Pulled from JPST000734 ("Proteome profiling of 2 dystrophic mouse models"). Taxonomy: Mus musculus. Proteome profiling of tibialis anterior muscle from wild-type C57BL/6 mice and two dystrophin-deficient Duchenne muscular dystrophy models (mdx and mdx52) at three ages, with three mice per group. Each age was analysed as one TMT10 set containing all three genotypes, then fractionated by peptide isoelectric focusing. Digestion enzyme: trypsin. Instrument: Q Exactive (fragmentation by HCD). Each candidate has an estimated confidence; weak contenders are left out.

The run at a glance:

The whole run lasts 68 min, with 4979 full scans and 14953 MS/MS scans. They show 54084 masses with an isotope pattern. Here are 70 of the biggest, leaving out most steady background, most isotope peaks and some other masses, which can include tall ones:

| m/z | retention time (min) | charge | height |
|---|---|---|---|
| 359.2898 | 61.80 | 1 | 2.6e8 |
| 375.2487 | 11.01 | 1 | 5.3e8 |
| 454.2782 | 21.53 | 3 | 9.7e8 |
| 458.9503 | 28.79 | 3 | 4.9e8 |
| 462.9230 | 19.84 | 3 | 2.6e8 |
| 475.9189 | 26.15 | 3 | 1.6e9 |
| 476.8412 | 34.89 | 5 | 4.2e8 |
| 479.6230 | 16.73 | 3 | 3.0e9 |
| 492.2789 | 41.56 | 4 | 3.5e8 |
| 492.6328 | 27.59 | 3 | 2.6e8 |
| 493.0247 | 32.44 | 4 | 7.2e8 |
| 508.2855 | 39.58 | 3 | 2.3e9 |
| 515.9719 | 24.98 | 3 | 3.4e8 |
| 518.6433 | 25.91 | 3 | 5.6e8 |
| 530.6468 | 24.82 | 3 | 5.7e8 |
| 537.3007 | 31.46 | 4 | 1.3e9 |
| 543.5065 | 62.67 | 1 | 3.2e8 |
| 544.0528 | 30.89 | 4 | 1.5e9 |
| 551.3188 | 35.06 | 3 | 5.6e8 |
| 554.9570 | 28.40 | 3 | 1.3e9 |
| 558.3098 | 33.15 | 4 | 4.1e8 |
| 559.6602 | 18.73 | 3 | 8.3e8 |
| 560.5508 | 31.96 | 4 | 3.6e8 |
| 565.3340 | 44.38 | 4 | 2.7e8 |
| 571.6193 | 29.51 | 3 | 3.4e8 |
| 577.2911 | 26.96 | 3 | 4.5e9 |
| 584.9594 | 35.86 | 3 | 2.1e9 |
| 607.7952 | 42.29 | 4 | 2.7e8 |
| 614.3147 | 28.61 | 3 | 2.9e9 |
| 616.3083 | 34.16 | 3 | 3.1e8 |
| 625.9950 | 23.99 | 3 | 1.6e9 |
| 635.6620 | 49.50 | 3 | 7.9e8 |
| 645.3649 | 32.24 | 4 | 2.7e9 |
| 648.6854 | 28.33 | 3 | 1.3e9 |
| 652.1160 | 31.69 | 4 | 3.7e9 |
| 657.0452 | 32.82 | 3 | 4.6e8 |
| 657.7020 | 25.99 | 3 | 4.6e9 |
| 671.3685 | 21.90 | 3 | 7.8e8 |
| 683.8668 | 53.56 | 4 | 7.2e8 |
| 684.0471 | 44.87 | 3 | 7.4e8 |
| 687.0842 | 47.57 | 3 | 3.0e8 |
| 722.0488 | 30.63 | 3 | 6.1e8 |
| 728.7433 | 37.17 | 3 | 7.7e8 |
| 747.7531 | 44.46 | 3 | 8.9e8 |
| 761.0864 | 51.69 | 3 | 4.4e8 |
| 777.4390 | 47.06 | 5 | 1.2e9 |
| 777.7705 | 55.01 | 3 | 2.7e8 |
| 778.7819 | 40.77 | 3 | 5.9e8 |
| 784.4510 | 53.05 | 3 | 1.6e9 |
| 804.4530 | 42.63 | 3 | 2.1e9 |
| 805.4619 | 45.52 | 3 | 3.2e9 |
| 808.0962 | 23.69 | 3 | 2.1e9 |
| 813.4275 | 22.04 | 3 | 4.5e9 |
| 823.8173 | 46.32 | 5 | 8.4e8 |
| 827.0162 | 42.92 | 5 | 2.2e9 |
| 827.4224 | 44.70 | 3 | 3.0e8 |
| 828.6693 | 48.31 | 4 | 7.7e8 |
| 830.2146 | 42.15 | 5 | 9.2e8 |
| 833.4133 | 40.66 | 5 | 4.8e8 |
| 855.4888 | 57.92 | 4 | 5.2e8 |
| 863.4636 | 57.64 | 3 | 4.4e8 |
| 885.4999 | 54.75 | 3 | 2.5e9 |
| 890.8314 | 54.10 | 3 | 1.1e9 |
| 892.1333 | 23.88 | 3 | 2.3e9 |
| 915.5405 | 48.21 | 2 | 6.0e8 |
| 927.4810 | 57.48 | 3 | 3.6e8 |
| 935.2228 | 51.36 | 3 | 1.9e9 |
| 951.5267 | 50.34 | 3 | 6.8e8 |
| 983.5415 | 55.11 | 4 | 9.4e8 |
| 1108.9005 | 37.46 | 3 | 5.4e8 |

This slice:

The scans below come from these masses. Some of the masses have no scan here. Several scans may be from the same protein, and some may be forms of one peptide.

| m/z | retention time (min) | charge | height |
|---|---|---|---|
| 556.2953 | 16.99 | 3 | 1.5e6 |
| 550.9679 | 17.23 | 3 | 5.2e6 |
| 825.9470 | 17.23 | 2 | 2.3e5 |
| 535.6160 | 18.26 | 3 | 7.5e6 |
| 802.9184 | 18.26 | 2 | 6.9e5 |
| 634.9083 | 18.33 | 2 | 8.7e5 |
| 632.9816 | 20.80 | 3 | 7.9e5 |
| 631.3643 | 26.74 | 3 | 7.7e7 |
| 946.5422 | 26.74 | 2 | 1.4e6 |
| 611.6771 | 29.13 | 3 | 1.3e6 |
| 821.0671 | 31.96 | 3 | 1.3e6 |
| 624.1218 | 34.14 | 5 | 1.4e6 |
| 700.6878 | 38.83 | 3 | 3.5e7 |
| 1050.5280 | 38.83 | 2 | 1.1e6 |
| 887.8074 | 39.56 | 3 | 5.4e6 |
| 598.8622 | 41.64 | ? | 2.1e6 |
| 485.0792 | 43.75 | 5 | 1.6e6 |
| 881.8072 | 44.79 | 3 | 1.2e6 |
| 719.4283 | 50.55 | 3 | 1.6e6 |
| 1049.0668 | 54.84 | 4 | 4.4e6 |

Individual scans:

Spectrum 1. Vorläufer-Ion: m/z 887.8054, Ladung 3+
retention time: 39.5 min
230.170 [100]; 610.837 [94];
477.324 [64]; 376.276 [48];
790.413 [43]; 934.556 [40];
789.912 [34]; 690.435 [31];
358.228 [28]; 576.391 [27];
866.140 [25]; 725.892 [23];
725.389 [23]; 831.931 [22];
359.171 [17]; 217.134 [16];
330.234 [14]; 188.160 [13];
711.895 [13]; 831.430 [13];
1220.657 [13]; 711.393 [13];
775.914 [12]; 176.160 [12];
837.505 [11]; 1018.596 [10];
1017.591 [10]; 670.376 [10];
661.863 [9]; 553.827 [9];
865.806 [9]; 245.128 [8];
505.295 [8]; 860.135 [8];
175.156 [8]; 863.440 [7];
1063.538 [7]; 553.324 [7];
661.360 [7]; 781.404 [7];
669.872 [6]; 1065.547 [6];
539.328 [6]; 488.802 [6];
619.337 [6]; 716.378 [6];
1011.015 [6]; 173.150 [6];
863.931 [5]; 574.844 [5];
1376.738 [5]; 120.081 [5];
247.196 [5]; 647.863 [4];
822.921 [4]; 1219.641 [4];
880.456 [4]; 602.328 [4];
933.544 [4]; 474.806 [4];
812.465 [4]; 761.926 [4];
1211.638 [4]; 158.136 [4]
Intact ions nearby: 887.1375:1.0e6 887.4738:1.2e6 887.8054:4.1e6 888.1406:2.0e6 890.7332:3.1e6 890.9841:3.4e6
Candidate peptides: {"[TMT6plex]-QFNK[TMT6plex]EDTQEM[Oxidation]PFNVTK[TMT6plex] as its M+2 isotope": 0.99}
Protein: NK13 (Serpinb6b, O08804)
Fragment assignments:
mz,ion
120.081,imm. F
217.134,int PF-CO
230.170,intact tag
245.128,int PF
330.234,a1
358.228,b1
359.171,int PFN
376.276,y1
477.324,y2
488.802,b4^2+
505.295,b2
553.324,b5^2+
553.827,b5^2+ M+1
576.391,y3
602.328,b6-NH3^2+
610.837,b6^2+
619.337,b3
661.360,b7^2+
661.863,b7^2+ M+1
690.435,y4
716.378,b8-H2O^2+
725.389,b8^2+
725.892,b8^2+ M+1
781.404,b9-NH3^2+
789.912,b9^2+
790.413,b9^2+ M+1
837.505,y5
865.806,precursor-CH4SO^3+
866.140,precursor-CH4SO^3+ M+1
934.556,y6
1017.591,y7-CH4SO
1018.596,y7-CH4SO M+1
1220.657,b6

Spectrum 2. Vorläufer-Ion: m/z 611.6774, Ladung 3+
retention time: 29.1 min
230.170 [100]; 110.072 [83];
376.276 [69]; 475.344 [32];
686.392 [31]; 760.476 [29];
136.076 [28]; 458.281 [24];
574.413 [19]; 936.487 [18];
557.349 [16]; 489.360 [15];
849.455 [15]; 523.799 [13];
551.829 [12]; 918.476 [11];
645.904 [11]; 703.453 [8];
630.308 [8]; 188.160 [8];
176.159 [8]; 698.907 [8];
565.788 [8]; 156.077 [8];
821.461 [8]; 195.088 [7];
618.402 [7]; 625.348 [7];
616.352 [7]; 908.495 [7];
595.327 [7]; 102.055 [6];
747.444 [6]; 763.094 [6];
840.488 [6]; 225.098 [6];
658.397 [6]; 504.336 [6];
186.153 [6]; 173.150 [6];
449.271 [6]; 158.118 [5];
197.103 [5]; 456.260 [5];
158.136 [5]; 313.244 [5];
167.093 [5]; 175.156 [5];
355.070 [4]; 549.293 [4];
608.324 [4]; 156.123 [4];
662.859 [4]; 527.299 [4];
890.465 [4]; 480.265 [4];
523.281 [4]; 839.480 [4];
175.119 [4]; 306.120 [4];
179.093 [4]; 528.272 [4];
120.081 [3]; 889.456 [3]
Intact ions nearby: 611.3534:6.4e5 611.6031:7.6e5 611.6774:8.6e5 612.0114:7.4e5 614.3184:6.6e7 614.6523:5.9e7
Candidate peptides: {"[TMT6plex]-K[Succinyl]VEYSHGEVVK[TMT6plex]": 0.90}
Protein: Complement factor H (Cfh, P06909)
Fragment assignments:
mz,ion
102.055,imm. E
110.072,imm. H
136.076,imm. Y
167.093,int HG-CO
195.088,int HG
197.103,int SH-CO
225.098,int SH
230.170,intact tag
376.276,y1
449.271,y6^2+
458.281,b1
475.344,y2
528.272,b6-H2O^2+
557.349,b2
565.788,b7^2+
574.413,y3
630.308,b8^2+
658.397,a3
686.392,b3
703.453,y4
760.476,y5
821.461,a4
849.455,b4
908.495,a5
918.476,b5-H2O
936.487,b5

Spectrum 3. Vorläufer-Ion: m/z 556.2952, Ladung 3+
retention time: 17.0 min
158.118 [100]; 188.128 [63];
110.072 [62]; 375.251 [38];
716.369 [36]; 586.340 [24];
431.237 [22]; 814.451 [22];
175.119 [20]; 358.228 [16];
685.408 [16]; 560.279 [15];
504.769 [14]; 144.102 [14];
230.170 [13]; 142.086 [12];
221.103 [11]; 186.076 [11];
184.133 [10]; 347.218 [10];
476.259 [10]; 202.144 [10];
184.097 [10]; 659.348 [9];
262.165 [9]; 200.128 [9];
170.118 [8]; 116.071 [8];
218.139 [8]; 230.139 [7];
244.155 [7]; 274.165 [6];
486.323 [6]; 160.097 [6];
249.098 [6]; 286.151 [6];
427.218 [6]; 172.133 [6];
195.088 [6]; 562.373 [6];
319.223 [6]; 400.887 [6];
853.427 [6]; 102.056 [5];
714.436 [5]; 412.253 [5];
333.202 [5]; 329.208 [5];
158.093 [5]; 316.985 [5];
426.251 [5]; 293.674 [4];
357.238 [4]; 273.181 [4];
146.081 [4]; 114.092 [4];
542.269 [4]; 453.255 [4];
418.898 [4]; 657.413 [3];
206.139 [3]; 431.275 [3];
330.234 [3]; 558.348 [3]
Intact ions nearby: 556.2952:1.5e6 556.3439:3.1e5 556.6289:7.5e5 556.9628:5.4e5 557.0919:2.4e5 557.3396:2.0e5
Candidate peptides: {"[TMT6plex]-QK[Succinyl]VEHGVEGAQR": 0.90}
Protein: Junctophilin-2 (Jph2, Q9ET78)
Fragment assignments:
mz,ion
102.056,imm. E
110.072,imm. H
158.093,y1-NH3
175.119,y1
230.170,intact tag
286.151,y2-NH3
293.674,b2^2+
330.234,a1
358.228,b1
427.218,y8^2+
431.237,y4
476.259,b5^2+
504.769,b6^2+
542.269,y5-H2O
558.348,a2
560.279,y5
586.340,b2
657.413,a3
659.348,y6
685.408,b3
716.369,y7
814.451,b4
853.427,y8

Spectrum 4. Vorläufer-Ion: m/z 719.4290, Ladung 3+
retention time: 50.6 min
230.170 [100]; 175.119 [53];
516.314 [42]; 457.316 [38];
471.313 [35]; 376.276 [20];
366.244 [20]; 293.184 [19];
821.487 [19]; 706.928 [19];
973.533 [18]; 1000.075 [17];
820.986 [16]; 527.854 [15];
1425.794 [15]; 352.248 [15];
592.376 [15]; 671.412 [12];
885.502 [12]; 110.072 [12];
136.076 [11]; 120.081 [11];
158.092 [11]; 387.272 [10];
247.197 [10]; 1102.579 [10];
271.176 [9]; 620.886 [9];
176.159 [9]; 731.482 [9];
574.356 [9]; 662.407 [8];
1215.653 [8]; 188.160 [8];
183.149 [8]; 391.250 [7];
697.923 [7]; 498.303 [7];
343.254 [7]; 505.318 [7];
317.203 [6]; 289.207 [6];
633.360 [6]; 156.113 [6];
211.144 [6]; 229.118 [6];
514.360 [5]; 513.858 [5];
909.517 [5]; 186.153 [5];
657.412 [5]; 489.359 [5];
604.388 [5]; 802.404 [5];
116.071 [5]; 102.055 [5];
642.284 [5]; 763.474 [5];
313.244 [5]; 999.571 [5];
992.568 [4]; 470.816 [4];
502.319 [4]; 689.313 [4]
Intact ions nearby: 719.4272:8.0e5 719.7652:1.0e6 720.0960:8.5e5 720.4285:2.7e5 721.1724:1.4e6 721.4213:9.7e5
Candidate peptides: {"[TMT6plex]-SGK[TMT6plex]PILEGTALDEVLR": 0.99}
Protein: HAUS augmin-like complex subunit 3 (Haus3, Q8QZX2)
Fragment assignments:
mz,ion
102.055,imm. E
158.092,y1-NH3
175.119,y1
183.149,int PI-CO
211.144,int PI
229.118,int LD
230.170,intact tag
271.176,y2-NH3
289.207,a1
317.203,b1
366.244,b3^2+
387.272,y3
471.313,b5^2+
498.303,y4-H2O
516.314,y4
527.854,b6^2+
592.376,b7^2+
620.886,b8^2+
662.407,b9-H2O^2+
671.412,b9^2+
697.923,b10-H2O^2+
706.928,b10^2+
731.482,b3
763.474,b11^2+
820.986,b12^2+
821.487,b12^2+ M+1
885.502,b13^2+
973.533,y9
1102.579,y10
1215.653,y11
1425.794,y13

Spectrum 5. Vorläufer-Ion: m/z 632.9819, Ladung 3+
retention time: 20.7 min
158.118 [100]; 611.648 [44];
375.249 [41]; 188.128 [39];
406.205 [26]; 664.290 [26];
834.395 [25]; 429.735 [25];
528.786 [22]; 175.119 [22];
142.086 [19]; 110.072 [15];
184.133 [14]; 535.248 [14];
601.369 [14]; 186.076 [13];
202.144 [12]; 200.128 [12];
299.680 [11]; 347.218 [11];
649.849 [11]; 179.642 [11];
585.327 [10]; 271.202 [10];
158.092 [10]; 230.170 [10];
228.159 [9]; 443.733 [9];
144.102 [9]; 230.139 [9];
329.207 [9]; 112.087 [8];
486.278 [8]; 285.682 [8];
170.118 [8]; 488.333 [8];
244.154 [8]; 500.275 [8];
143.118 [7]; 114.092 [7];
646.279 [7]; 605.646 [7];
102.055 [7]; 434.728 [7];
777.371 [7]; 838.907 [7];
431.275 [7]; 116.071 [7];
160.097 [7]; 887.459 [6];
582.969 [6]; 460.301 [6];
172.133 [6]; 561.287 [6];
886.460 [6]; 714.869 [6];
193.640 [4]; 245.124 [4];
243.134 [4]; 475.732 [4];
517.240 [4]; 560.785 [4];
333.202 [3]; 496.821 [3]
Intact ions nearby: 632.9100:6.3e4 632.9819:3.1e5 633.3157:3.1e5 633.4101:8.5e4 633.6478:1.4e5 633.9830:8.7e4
Candidate peptides: {"[TMT6plex]-RM[Oxidation]EGSGSLGLEESGSR": 0.99}
Protein: Nuclear inhibitor of protein phosphatase 1 (Ppp1r8, Q8R3G1)
Fragment assignments:
mz,ion
102.055,imm. E
112.087,imm. R-NH3
158.092,y1-NH3
175.119,y1
193.640,b1^2+
230.170,intact tag
245.124,y2-NH3
406.205,y4
475.732,b7^2+
517.240,y5-H2O
535.248,y5
560.785,b9^2+
611.648,precursor-CH4SO^3+
646.279,y6-H2O
664.290,y6
777.371,y7
834.395,y8
886.460,b7-CH4SO
887.459,b7-CH4SO M+1

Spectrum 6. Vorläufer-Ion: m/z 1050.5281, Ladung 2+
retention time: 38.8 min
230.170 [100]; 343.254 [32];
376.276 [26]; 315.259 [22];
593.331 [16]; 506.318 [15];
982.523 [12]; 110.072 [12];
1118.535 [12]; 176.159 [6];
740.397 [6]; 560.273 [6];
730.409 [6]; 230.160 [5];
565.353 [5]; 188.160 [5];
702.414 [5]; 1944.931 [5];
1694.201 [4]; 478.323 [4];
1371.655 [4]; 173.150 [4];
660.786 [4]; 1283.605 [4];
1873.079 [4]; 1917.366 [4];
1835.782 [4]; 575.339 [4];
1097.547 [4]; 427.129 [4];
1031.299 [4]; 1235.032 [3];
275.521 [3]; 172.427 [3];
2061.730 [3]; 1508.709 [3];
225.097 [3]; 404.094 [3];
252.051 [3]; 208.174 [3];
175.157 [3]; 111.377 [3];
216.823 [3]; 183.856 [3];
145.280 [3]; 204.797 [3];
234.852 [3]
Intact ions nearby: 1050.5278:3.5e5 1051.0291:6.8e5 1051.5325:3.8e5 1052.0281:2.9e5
Candidate peptides: {"[TMT6plex]-IYSHSGEDIEFGC[Carbamidomethyl]K[TMT6plex]": 0.99}
Protein: Complement factor H (Cfh, P06909)
Fragment assignments:
mz,ion
110.072,imm. H
225.097,int SH
230.170,intact tag
315.259,a1
343.254,b1
376.276,y1
478.323,a2
506.318,b2
565.353,a3
575.339,b3-H2O
593.331,y3
702.414,a4
730.409,b4
740.397,y4
982.523,y6
1097.547,y7
1118.535,b8
1283.605,y9

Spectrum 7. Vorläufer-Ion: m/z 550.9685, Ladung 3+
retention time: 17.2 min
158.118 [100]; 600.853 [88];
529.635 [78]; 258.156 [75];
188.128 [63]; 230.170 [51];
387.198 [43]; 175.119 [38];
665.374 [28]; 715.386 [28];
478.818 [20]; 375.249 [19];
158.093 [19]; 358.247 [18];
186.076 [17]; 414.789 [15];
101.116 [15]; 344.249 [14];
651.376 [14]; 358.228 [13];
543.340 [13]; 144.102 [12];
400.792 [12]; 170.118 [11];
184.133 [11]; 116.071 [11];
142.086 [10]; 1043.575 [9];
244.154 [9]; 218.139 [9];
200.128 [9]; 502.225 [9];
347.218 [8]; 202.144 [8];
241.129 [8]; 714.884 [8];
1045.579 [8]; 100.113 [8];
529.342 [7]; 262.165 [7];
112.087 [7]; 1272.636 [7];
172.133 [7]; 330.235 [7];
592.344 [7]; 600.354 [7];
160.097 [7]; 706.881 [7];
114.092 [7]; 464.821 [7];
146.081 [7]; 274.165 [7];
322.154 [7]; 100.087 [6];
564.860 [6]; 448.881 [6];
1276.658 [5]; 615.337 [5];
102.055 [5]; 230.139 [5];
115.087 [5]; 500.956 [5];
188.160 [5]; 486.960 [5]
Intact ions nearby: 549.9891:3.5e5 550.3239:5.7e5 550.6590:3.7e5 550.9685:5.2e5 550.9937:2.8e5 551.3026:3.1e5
Candidate peptides: {"[TMT6plex]-QK[TMT6plex]LQEDEM[Oxidation]R": 0.99}
Protein: UBX domain-containing protein 1 (Ubxn1, Q922Y1)
Fragment assignments:
mz,ion
102.055,imm. E
112.087,imm. R-NH3
158.093,y1-NH3
175.119,y1
230.170,intact tag
258.156,y2-CH4SO
322.154,y2
330.235,a1
358.228,b1
358.247,b2^2+
387.198,y3-CH4SO
414.789,b3^2+
478.818,b4^2+
502.225,y4-CH4SO
529.635,precursor-CH4SO^3+
543.340,b5^2+
592.344,b6-NH3^2+
600.853,b6^2+
665.374,b7^2+

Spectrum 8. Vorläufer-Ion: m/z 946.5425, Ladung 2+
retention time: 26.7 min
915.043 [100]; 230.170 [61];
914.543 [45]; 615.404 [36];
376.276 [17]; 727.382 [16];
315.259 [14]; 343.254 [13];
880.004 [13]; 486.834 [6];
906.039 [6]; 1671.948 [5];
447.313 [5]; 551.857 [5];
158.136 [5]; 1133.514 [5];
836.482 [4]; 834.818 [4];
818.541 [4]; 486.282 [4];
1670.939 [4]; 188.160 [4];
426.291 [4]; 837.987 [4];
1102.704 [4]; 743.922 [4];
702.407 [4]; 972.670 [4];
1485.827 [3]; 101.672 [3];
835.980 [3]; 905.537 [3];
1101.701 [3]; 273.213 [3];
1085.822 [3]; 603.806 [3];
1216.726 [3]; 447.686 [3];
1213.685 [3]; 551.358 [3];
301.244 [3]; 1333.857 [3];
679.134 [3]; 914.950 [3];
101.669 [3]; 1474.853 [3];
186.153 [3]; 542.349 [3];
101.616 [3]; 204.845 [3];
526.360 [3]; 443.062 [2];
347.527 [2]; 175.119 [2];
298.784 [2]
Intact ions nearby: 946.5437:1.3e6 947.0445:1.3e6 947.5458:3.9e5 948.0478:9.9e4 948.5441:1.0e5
Candidate peptides: {"[TMT6plex]-LM[Oxidation]GEDEK[TMT6plex]PAAK[TMT6plex]": 0.99}
Protein: Prefoldin subunit 2 (Pfdn2, O70591)
Fragment assignments:
mz,ion
230.170,intact tag
315.259,a1
343.254,b1
376.276,y1
426.291,b2-CH4SO
447.313,y2
486.834,y5^2+
542.349,y6-H2O^2+
551.358,y6^2+
615.404,y4
727.382,b5-CH4SO
914.543,precursor-CH4SO^2+
972.670,y5
1101.701,y6
1102.704,y6 M+1
1213.685,b7-CH4SO
1216.726,y7
1485.827,y10-CH4SO

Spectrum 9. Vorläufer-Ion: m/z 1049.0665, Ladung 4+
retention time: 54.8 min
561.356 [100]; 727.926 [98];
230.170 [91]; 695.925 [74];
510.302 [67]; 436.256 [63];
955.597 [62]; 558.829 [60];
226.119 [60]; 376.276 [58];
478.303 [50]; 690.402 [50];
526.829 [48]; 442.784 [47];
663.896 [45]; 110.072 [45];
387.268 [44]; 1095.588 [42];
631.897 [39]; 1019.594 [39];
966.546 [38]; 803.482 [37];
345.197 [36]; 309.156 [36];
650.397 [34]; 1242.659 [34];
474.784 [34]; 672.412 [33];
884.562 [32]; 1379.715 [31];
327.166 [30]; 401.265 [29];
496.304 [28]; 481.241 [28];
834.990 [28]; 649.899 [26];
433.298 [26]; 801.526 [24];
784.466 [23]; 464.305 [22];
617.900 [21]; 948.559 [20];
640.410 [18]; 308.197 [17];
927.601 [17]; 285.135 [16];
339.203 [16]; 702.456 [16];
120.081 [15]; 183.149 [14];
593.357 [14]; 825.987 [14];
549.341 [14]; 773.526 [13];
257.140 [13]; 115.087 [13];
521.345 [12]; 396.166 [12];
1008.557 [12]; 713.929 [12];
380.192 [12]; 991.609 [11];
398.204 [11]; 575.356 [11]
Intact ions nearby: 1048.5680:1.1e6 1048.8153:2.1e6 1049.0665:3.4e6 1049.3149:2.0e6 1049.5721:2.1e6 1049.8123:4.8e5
Candidate peptides: {"[TMT6plex]-DK[TMT6plex]VM[Oxidation]APPLQITPQTATVAFDNVHFEYIEGQK[TMT6plex] as its M+2 isotope": 0.90, "[TMT6plex]-DK[TMT6plex]VM[Oxidation]APPLQITPQTATVAFDN[Deamidated]VHFEYIEGQK[TMT6plex] as its M+1 isotope": 0.05}
Protein: Iron-sulfur clusters transporter ABCB7, mitochondrial (Abcb7, Q61102)
Fragment assignments for the leading candidate:
mz,ion
110.072,imm. H
120.081,imm. F
226.119,int PQ
230.170,intact tag
257.140,int HF-CO
285.135,int HF
308.197,int PPL
309.156,int TPQ-H2O
327.166,int TPQ
339.203,int PLQ
345.197,b1
376.276,y1
398.204,int PQTA
401.265,b3^2+
436.256,int PPLQ
474.784,b4^2+
510.302,b5^2+
549.341,int PPLQI
558.829,b6^2+
561.356,y3
663.896,b8^2+
690.402,y4
702.456,b2
727.926,b9^2+
773.526,a3
784.466,b10^2+
801.526,b3
803.482,y5
825.987,b11-H2O^2+
834.990,b11^2+
884.562,b4-CH4SO
948.559,b4
955.597,b5-CH4SO
966.546,y6
1019.594,b5
1095.588,y7
1242.659,y8
1379.715,y9

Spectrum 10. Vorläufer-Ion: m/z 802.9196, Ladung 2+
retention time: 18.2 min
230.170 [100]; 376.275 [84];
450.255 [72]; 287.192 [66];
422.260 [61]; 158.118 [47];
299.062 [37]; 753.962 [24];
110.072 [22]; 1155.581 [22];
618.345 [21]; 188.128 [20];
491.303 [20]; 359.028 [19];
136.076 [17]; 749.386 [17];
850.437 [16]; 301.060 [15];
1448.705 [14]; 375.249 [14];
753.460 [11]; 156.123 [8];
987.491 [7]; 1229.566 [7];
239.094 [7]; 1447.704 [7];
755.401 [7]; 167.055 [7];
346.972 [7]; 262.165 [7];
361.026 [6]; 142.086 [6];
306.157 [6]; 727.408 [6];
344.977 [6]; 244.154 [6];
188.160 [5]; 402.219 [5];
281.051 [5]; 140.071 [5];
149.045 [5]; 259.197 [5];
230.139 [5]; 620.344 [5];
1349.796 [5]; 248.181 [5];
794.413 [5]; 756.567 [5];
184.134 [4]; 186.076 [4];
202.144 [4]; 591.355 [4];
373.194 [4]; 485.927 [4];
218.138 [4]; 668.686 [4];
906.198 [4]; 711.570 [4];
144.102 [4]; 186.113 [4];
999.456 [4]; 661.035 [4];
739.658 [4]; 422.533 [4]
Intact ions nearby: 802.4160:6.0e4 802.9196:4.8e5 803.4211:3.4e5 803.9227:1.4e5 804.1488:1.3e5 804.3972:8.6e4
Candidate peptides: {"[TMT6plex]-GYPAHTEEDK[TMT6plex]": 0.99}
Protein: Regulator of microtubule dynamics protein 1 (Rmdn1, Q9DCV4)
Fragment assignments:
mz,ion
110.072,imm. H
136.076,imm. Y
230.170,intact tag
259.197,a1
287.192,b1
306.157,int PAH
376.275,y1
422.260,a2
450.255,b2
491.303,y2
618.345,b4
620.344,y3
727.408,a5
749.386,y4
755.401,b5
794.413,precursor-NH3^2+
850.437,y5
987.491,y6
1155.581,y8
1229.566,b9

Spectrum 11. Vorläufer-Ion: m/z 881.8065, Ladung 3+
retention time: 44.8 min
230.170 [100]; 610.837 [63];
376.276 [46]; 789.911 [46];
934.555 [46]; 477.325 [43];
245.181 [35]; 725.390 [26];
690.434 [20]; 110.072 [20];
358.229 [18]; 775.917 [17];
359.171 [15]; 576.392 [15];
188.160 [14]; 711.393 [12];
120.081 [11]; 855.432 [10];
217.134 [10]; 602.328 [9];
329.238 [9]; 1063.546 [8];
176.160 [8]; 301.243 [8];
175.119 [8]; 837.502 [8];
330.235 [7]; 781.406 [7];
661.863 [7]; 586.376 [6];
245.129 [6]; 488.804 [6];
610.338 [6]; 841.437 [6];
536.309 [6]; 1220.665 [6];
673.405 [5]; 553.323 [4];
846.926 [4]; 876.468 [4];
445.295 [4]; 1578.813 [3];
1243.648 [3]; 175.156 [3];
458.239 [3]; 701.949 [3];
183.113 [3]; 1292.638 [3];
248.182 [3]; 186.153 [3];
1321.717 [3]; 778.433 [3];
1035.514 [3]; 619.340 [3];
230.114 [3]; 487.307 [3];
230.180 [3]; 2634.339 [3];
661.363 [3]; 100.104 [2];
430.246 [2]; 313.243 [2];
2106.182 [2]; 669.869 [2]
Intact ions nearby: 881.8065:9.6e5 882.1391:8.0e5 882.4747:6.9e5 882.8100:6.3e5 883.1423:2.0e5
Candidate peptides: {"[TMT6plex]-QFNK[TMT6plex]EDTQEMPFNVTK[TMT6plex]": 0.99}
Protein: NK13 (Serpinb6b, O08804)
Fragment assignments:
mz,ion
120.081,imm. F
217.134,int PF-CO
230.114,int TQ
230.170,intact tag
245.129,int PF
330.235,a1
358.229,b1
359.171,int PFN
376.276,y1
458.239,int PFNV
477.325,y2
487.307,int K[TMT6plex]E
488.804,b4^2+
553.323,b5^2+
576.392,y3
602.328,b6-NH3^2+
610.837,b6^2+
619.340,b3
661.363,b7^2+
673.405,y4-NH3
690.434,y4
725.390,b8^2+
789.911,b9^2+
837.502,y5
846.926,b10-NH3^2+
855.432,b10^2+
934.555,y6
1220.665,b6
1321.717,b7
1578.813,b9

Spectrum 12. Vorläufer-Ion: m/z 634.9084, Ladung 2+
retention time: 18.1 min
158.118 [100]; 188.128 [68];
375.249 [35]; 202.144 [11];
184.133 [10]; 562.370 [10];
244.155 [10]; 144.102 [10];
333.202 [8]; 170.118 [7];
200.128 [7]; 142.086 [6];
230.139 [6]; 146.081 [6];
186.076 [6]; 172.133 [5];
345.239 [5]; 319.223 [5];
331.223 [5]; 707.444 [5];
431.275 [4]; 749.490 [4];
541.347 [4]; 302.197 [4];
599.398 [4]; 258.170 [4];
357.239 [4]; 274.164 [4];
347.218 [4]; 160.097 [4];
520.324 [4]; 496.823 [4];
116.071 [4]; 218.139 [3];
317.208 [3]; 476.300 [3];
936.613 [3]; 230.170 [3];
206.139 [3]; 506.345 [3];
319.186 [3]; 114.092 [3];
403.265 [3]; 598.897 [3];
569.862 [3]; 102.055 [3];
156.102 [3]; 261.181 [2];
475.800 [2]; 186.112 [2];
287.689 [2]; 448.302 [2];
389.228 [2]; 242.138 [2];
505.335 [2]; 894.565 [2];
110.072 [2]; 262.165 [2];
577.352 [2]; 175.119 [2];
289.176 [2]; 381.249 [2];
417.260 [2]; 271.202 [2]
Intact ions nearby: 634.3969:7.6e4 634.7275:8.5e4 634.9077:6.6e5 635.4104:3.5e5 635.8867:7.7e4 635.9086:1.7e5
Candidate peptides: no confident match

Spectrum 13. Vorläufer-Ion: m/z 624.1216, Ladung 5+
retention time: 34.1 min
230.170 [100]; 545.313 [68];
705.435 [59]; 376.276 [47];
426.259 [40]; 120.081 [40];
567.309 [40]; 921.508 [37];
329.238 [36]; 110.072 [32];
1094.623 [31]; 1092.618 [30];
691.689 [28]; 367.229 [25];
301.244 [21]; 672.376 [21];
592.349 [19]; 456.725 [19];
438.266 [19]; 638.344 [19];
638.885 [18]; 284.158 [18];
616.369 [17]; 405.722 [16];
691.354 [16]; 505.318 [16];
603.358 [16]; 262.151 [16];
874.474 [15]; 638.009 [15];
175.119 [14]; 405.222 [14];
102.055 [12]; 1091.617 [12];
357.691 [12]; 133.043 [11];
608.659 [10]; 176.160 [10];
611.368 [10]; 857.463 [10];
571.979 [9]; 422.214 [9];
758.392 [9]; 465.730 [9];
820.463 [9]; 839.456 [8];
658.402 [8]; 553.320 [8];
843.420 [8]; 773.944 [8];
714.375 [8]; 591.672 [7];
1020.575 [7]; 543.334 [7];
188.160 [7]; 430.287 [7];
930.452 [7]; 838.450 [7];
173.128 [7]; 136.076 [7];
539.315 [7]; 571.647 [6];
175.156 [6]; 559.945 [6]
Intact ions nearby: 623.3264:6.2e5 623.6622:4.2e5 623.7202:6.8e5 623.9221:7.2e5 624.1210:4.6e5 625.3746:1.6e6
Candidate peptides: {"[TMT6plex]-HAEFESLC[Carbamidomethyl]AQYSADK[TMT6plex]REEEK[TMT6plex] as its M+2 isotope": 0.98}
Protein: Lipopolysaccharide-responsive and beige-like anchor protein (Lrba, Q9ESE1)
Fragment assignments:
mz,ion
102.055,imm. E
110.072,imm. H
120.081,imm. F
133.043,imm. C(cam)
136.076,imm. Y
230.170,intact tag
284.158,b3^2+
357.691,b4^2+
367.229,b1
376.276,y1
422.214,b5^2+
426.259,y6^3+
438.266,b2
456.725,b6-H2O^2+
465.730,b6^2+
505.318,y2
539.315,a3
567.309,b3
571.647,y10^3+
571.979,y10^3+ M+1
638.009,y12^3+
638.344,y12^3+ M+1
638.885,y6^2+
691.354,y13^3+
691.689,y13^3+ M+1
714.375,b4
843.420,b5
930.452,b6

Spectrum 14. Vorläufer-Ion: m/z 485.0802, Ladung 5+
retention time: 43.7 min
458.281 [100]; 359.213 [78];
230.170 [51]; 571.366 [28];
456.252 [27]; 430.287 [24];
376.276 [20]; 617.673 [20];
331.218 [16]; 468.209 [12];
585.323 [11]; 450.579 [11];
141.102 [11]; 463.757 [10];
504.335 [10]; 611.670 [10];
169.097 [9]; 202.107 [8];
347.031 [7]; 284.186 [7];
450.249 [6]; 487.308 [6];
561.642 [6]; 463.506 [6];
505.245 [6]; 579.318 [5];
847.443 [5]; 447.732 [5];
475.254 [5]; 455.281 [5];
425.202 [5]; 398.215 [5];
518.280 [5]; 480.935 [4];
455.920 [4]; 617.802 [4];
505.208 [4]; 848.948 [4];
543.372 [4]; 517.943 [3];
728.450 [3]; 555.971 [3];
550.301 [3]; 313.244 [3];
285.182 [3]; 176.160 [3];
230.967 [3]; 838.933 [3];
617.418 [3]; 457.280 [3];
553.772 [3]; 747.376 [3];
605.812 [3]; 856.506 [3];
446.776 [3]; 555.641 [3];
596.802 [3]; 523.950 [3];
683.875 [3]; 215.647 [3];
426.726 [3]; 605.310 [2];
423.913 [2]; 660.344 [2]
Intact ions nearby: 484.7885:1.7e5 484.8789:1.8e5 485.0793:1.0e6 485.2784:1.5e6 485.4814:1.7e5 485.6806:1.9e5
Candidate peptides: unassigned

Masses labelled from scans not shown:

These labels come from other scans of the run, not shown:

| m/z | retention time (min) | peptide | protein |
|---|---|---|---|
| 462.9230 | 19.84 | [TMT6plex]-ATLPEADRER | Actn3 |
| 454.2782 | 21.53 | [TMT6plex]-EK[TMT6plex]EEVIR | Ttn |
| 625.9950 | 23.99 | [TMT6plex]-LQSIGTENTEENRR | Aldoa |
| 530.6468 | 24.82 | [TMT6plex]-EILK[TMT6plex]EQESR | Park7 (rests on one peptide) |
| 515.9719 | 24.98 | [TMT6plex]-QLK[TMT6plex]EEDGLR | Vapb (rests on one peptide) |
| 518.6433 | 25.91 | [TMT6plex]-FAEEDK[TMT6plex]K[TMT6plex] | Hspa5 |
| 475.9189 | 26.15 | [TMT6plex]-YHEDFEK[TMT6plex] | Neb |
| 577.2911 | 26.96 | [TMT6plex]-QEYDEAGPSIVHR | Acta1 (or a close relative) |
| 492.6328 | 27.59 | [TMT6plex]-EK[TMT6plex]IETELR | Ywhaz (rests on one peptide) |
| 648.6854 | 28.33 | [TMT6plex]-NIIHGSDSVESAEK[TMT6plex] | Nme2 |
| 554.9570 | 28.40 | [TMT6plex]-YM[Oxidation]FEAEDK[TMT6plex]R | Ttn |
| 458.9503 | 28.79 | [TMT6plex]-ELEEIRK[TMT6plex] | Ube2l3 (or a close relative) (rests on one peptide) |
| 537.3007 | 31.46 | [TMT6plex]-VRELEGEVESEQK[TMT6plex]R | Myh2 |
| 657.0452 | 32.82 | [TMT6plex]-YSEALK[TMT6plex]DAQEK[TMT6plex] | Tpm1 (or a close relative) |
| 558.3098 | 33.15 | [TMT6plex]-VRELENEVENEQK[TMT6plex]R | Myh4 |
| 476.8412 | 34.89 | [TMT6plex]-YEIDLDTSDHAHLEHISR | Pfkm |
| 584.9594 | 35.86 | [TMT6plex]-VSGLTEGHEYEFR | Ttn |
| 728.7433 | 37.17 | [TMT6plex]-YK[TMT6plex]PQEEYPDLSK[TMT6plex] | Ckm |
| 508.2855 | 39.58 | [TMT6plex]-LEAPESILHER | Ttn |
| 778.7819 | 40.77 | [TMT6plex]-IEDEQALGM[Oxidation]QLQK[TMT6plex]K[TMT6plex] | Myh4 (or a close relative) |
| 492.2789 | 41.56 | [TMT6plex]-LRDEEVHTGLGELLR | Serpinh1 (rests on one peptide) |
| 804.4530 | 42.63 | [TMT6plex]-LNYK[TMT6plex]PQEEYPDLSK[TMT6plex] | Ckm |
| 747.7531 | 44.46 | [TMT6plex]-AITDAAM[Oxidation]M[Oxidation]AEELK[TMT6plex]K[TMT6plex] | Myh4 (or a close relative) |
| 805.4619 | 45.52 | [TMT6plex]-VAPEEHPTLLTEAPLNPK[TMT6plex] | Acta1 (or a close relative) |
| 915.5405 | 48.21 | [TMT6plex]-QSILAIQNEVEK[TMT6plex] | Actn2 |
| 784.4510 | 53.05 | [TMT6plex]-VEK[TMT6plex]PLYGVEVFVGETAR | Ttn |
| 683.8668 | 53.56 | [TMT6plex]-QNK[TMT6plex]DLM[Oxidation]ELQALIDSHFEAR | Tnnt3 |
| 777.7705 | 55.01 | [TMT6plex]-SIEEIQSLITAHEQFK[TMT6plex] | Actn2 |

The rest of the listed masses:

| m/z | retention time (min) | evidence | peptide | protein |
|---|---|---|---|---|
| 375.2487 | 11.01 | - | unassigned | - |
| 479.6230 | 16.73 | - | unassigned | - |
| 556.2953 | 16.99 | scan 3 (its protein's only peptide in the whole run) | [TMT6plex]-QK[Succinyl]VEHGVEGAQR | Jph2 (rests on one peptide) |
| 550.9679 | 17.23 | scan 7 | [TMT6plex]-QK[TMT6plex]LQEDEM[Oxidation]R | Ubxn1 |
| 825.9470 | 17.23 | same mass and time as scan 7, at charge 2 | [TMT6plex]-QK[TMT6plex]LQEDEM[Oxidation]R | Ubxn1 |
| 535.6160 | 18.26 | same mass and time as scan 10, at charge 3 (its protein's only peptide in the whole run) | [TMT6plex]-GYPAHTEEDK[TMT6plex] | Rmdn1 (rests on one peptide) |
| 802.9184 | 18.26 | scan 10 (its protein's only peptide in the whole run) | [TMT6plex]-GYPAHTEEDK[TMT6plex] | Rmdn1 (rests on one peptide) |
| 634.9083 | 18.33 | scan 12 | unassigned | - |
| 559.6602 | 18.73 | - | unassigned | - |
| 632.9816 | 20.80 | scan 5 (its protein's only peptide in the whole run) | [TMT6plex]-RM[Oxidation]EGSGSLGLEESGSR | Ppp1r8 (rests on one peptide) |
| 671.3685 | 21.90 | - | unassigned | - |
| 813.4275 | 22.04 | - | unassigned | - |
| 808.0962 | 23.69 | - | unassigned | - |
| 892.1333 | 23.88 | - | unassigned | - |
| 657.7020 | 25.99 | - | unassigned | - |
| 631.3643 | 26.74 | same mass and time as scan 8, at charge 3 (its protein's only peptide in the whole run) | [TMT6plex]-LM[Oxidation]GEDEK[TMT6plex]PAAK[TMT6plex] | Pfdn2 (rests on one peptide) |
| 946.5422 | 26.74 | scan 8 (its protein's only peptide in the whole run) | [TMT6plex]-LM[Oxidation]GEDEK[TMT6plex]PAAK[TMT6plex] | Pfdn2 (rests on one peptide) |
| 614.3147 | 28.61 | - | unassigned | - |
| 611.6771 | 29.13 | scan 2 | [TMT6plex]-K[Succinyl]VEYSHGEVVK[TMT6plex] | Cfh |
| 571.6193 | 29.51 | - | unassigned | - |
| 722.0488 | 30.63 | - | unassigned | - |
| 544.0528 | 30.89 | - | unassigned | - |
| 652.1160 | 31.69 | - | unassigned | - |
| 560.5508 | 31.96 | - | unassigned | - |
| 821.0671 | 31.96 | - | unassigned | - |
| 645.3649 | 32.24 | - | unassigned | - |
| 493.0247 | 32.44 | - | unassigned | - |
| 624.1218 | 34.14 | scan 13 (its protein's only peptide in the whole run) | [TMT6plex]-HAEFESLC[Carbamidomethyl]AQYSADK[TMT6plex]REEEK[TMT6plex] as its M+2 isotope | Lrba (rests on one peptide) |
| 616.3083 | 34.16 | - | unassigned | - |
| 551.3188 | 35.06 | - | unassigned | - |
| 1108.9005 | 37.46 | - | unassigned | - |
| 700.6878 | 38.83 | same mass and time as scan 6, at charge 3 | [TMT6plex]-IYSHSGEDIEFGC[Carbamidomethyl]K[TMT6plex] | Cfh |
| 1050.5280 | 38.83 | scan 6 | [TMT6plex]-IYSHSGEDIEFGC[Carbamidomethyl]K[TMT6plex] | Cfh |
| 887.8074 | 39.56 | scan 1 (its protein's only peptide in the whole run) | [TMT6plex]-QFNK[TMT6plex]EDTQEM[Oxidation]PFNVTK[TMT6plex] as its M+2 isotope | Serpinb6b (rests on one peptide) |
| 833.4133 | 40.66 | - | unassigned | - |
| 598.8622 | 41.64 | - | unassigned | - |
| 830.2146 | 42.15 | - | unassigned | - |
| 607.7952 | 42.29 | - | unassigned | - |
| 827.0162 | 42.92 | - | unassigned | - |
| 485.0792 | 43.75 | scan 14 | unassigned | - |
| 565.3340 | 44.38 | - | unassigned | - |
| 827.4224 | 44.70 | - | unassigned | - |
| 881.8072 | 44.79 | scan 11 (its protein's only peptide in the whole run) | [TMT6plex]-QFNK[TMT6plex]EDTQEMPFNVTK[TMT6plex] | Serpinb6b (rests on one peptide) |
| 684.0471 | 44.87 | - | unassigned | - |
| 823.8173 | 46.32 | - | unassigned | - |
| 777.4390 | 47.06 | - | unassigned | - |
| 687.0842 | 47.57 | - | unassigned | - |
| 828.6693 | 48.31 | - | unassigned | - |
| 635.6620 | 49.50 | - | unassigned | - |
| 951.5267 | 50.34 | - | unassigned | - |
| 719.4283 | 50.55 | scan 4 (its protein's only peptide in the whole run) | [TMT6plex]-SGK[TMT6plex]PILEGTALDEVLR | Haus3 (rests on one peptide) |
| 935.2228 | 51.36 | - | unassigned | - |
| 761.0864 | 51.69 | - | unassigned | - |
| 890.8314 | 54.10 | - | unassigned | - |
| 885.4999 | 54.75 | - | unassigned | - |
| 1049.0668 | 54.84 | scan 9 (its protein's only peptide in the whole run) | [TMT6plex]-DK[TMT6plex]VM[Oxidation]APPLQITPQTATVAFDNVHFEYIEGQK[TMT6plex] as its M+2 isotope | Abcb7 (rests on one peptide) |
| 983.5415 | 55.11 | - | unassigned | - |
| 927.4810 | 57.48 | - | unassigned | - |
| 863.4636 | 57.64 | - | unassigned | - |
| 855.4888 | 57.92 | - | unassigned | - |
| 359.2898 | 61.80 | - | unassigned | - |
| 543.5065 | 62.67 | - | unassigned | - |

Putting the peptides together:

- Scans 2 and 6: 2 peptides of Complement factor H (Cfh, P06909). These scans cover residues 645-655 and 1194-1207 of its 1234 residues.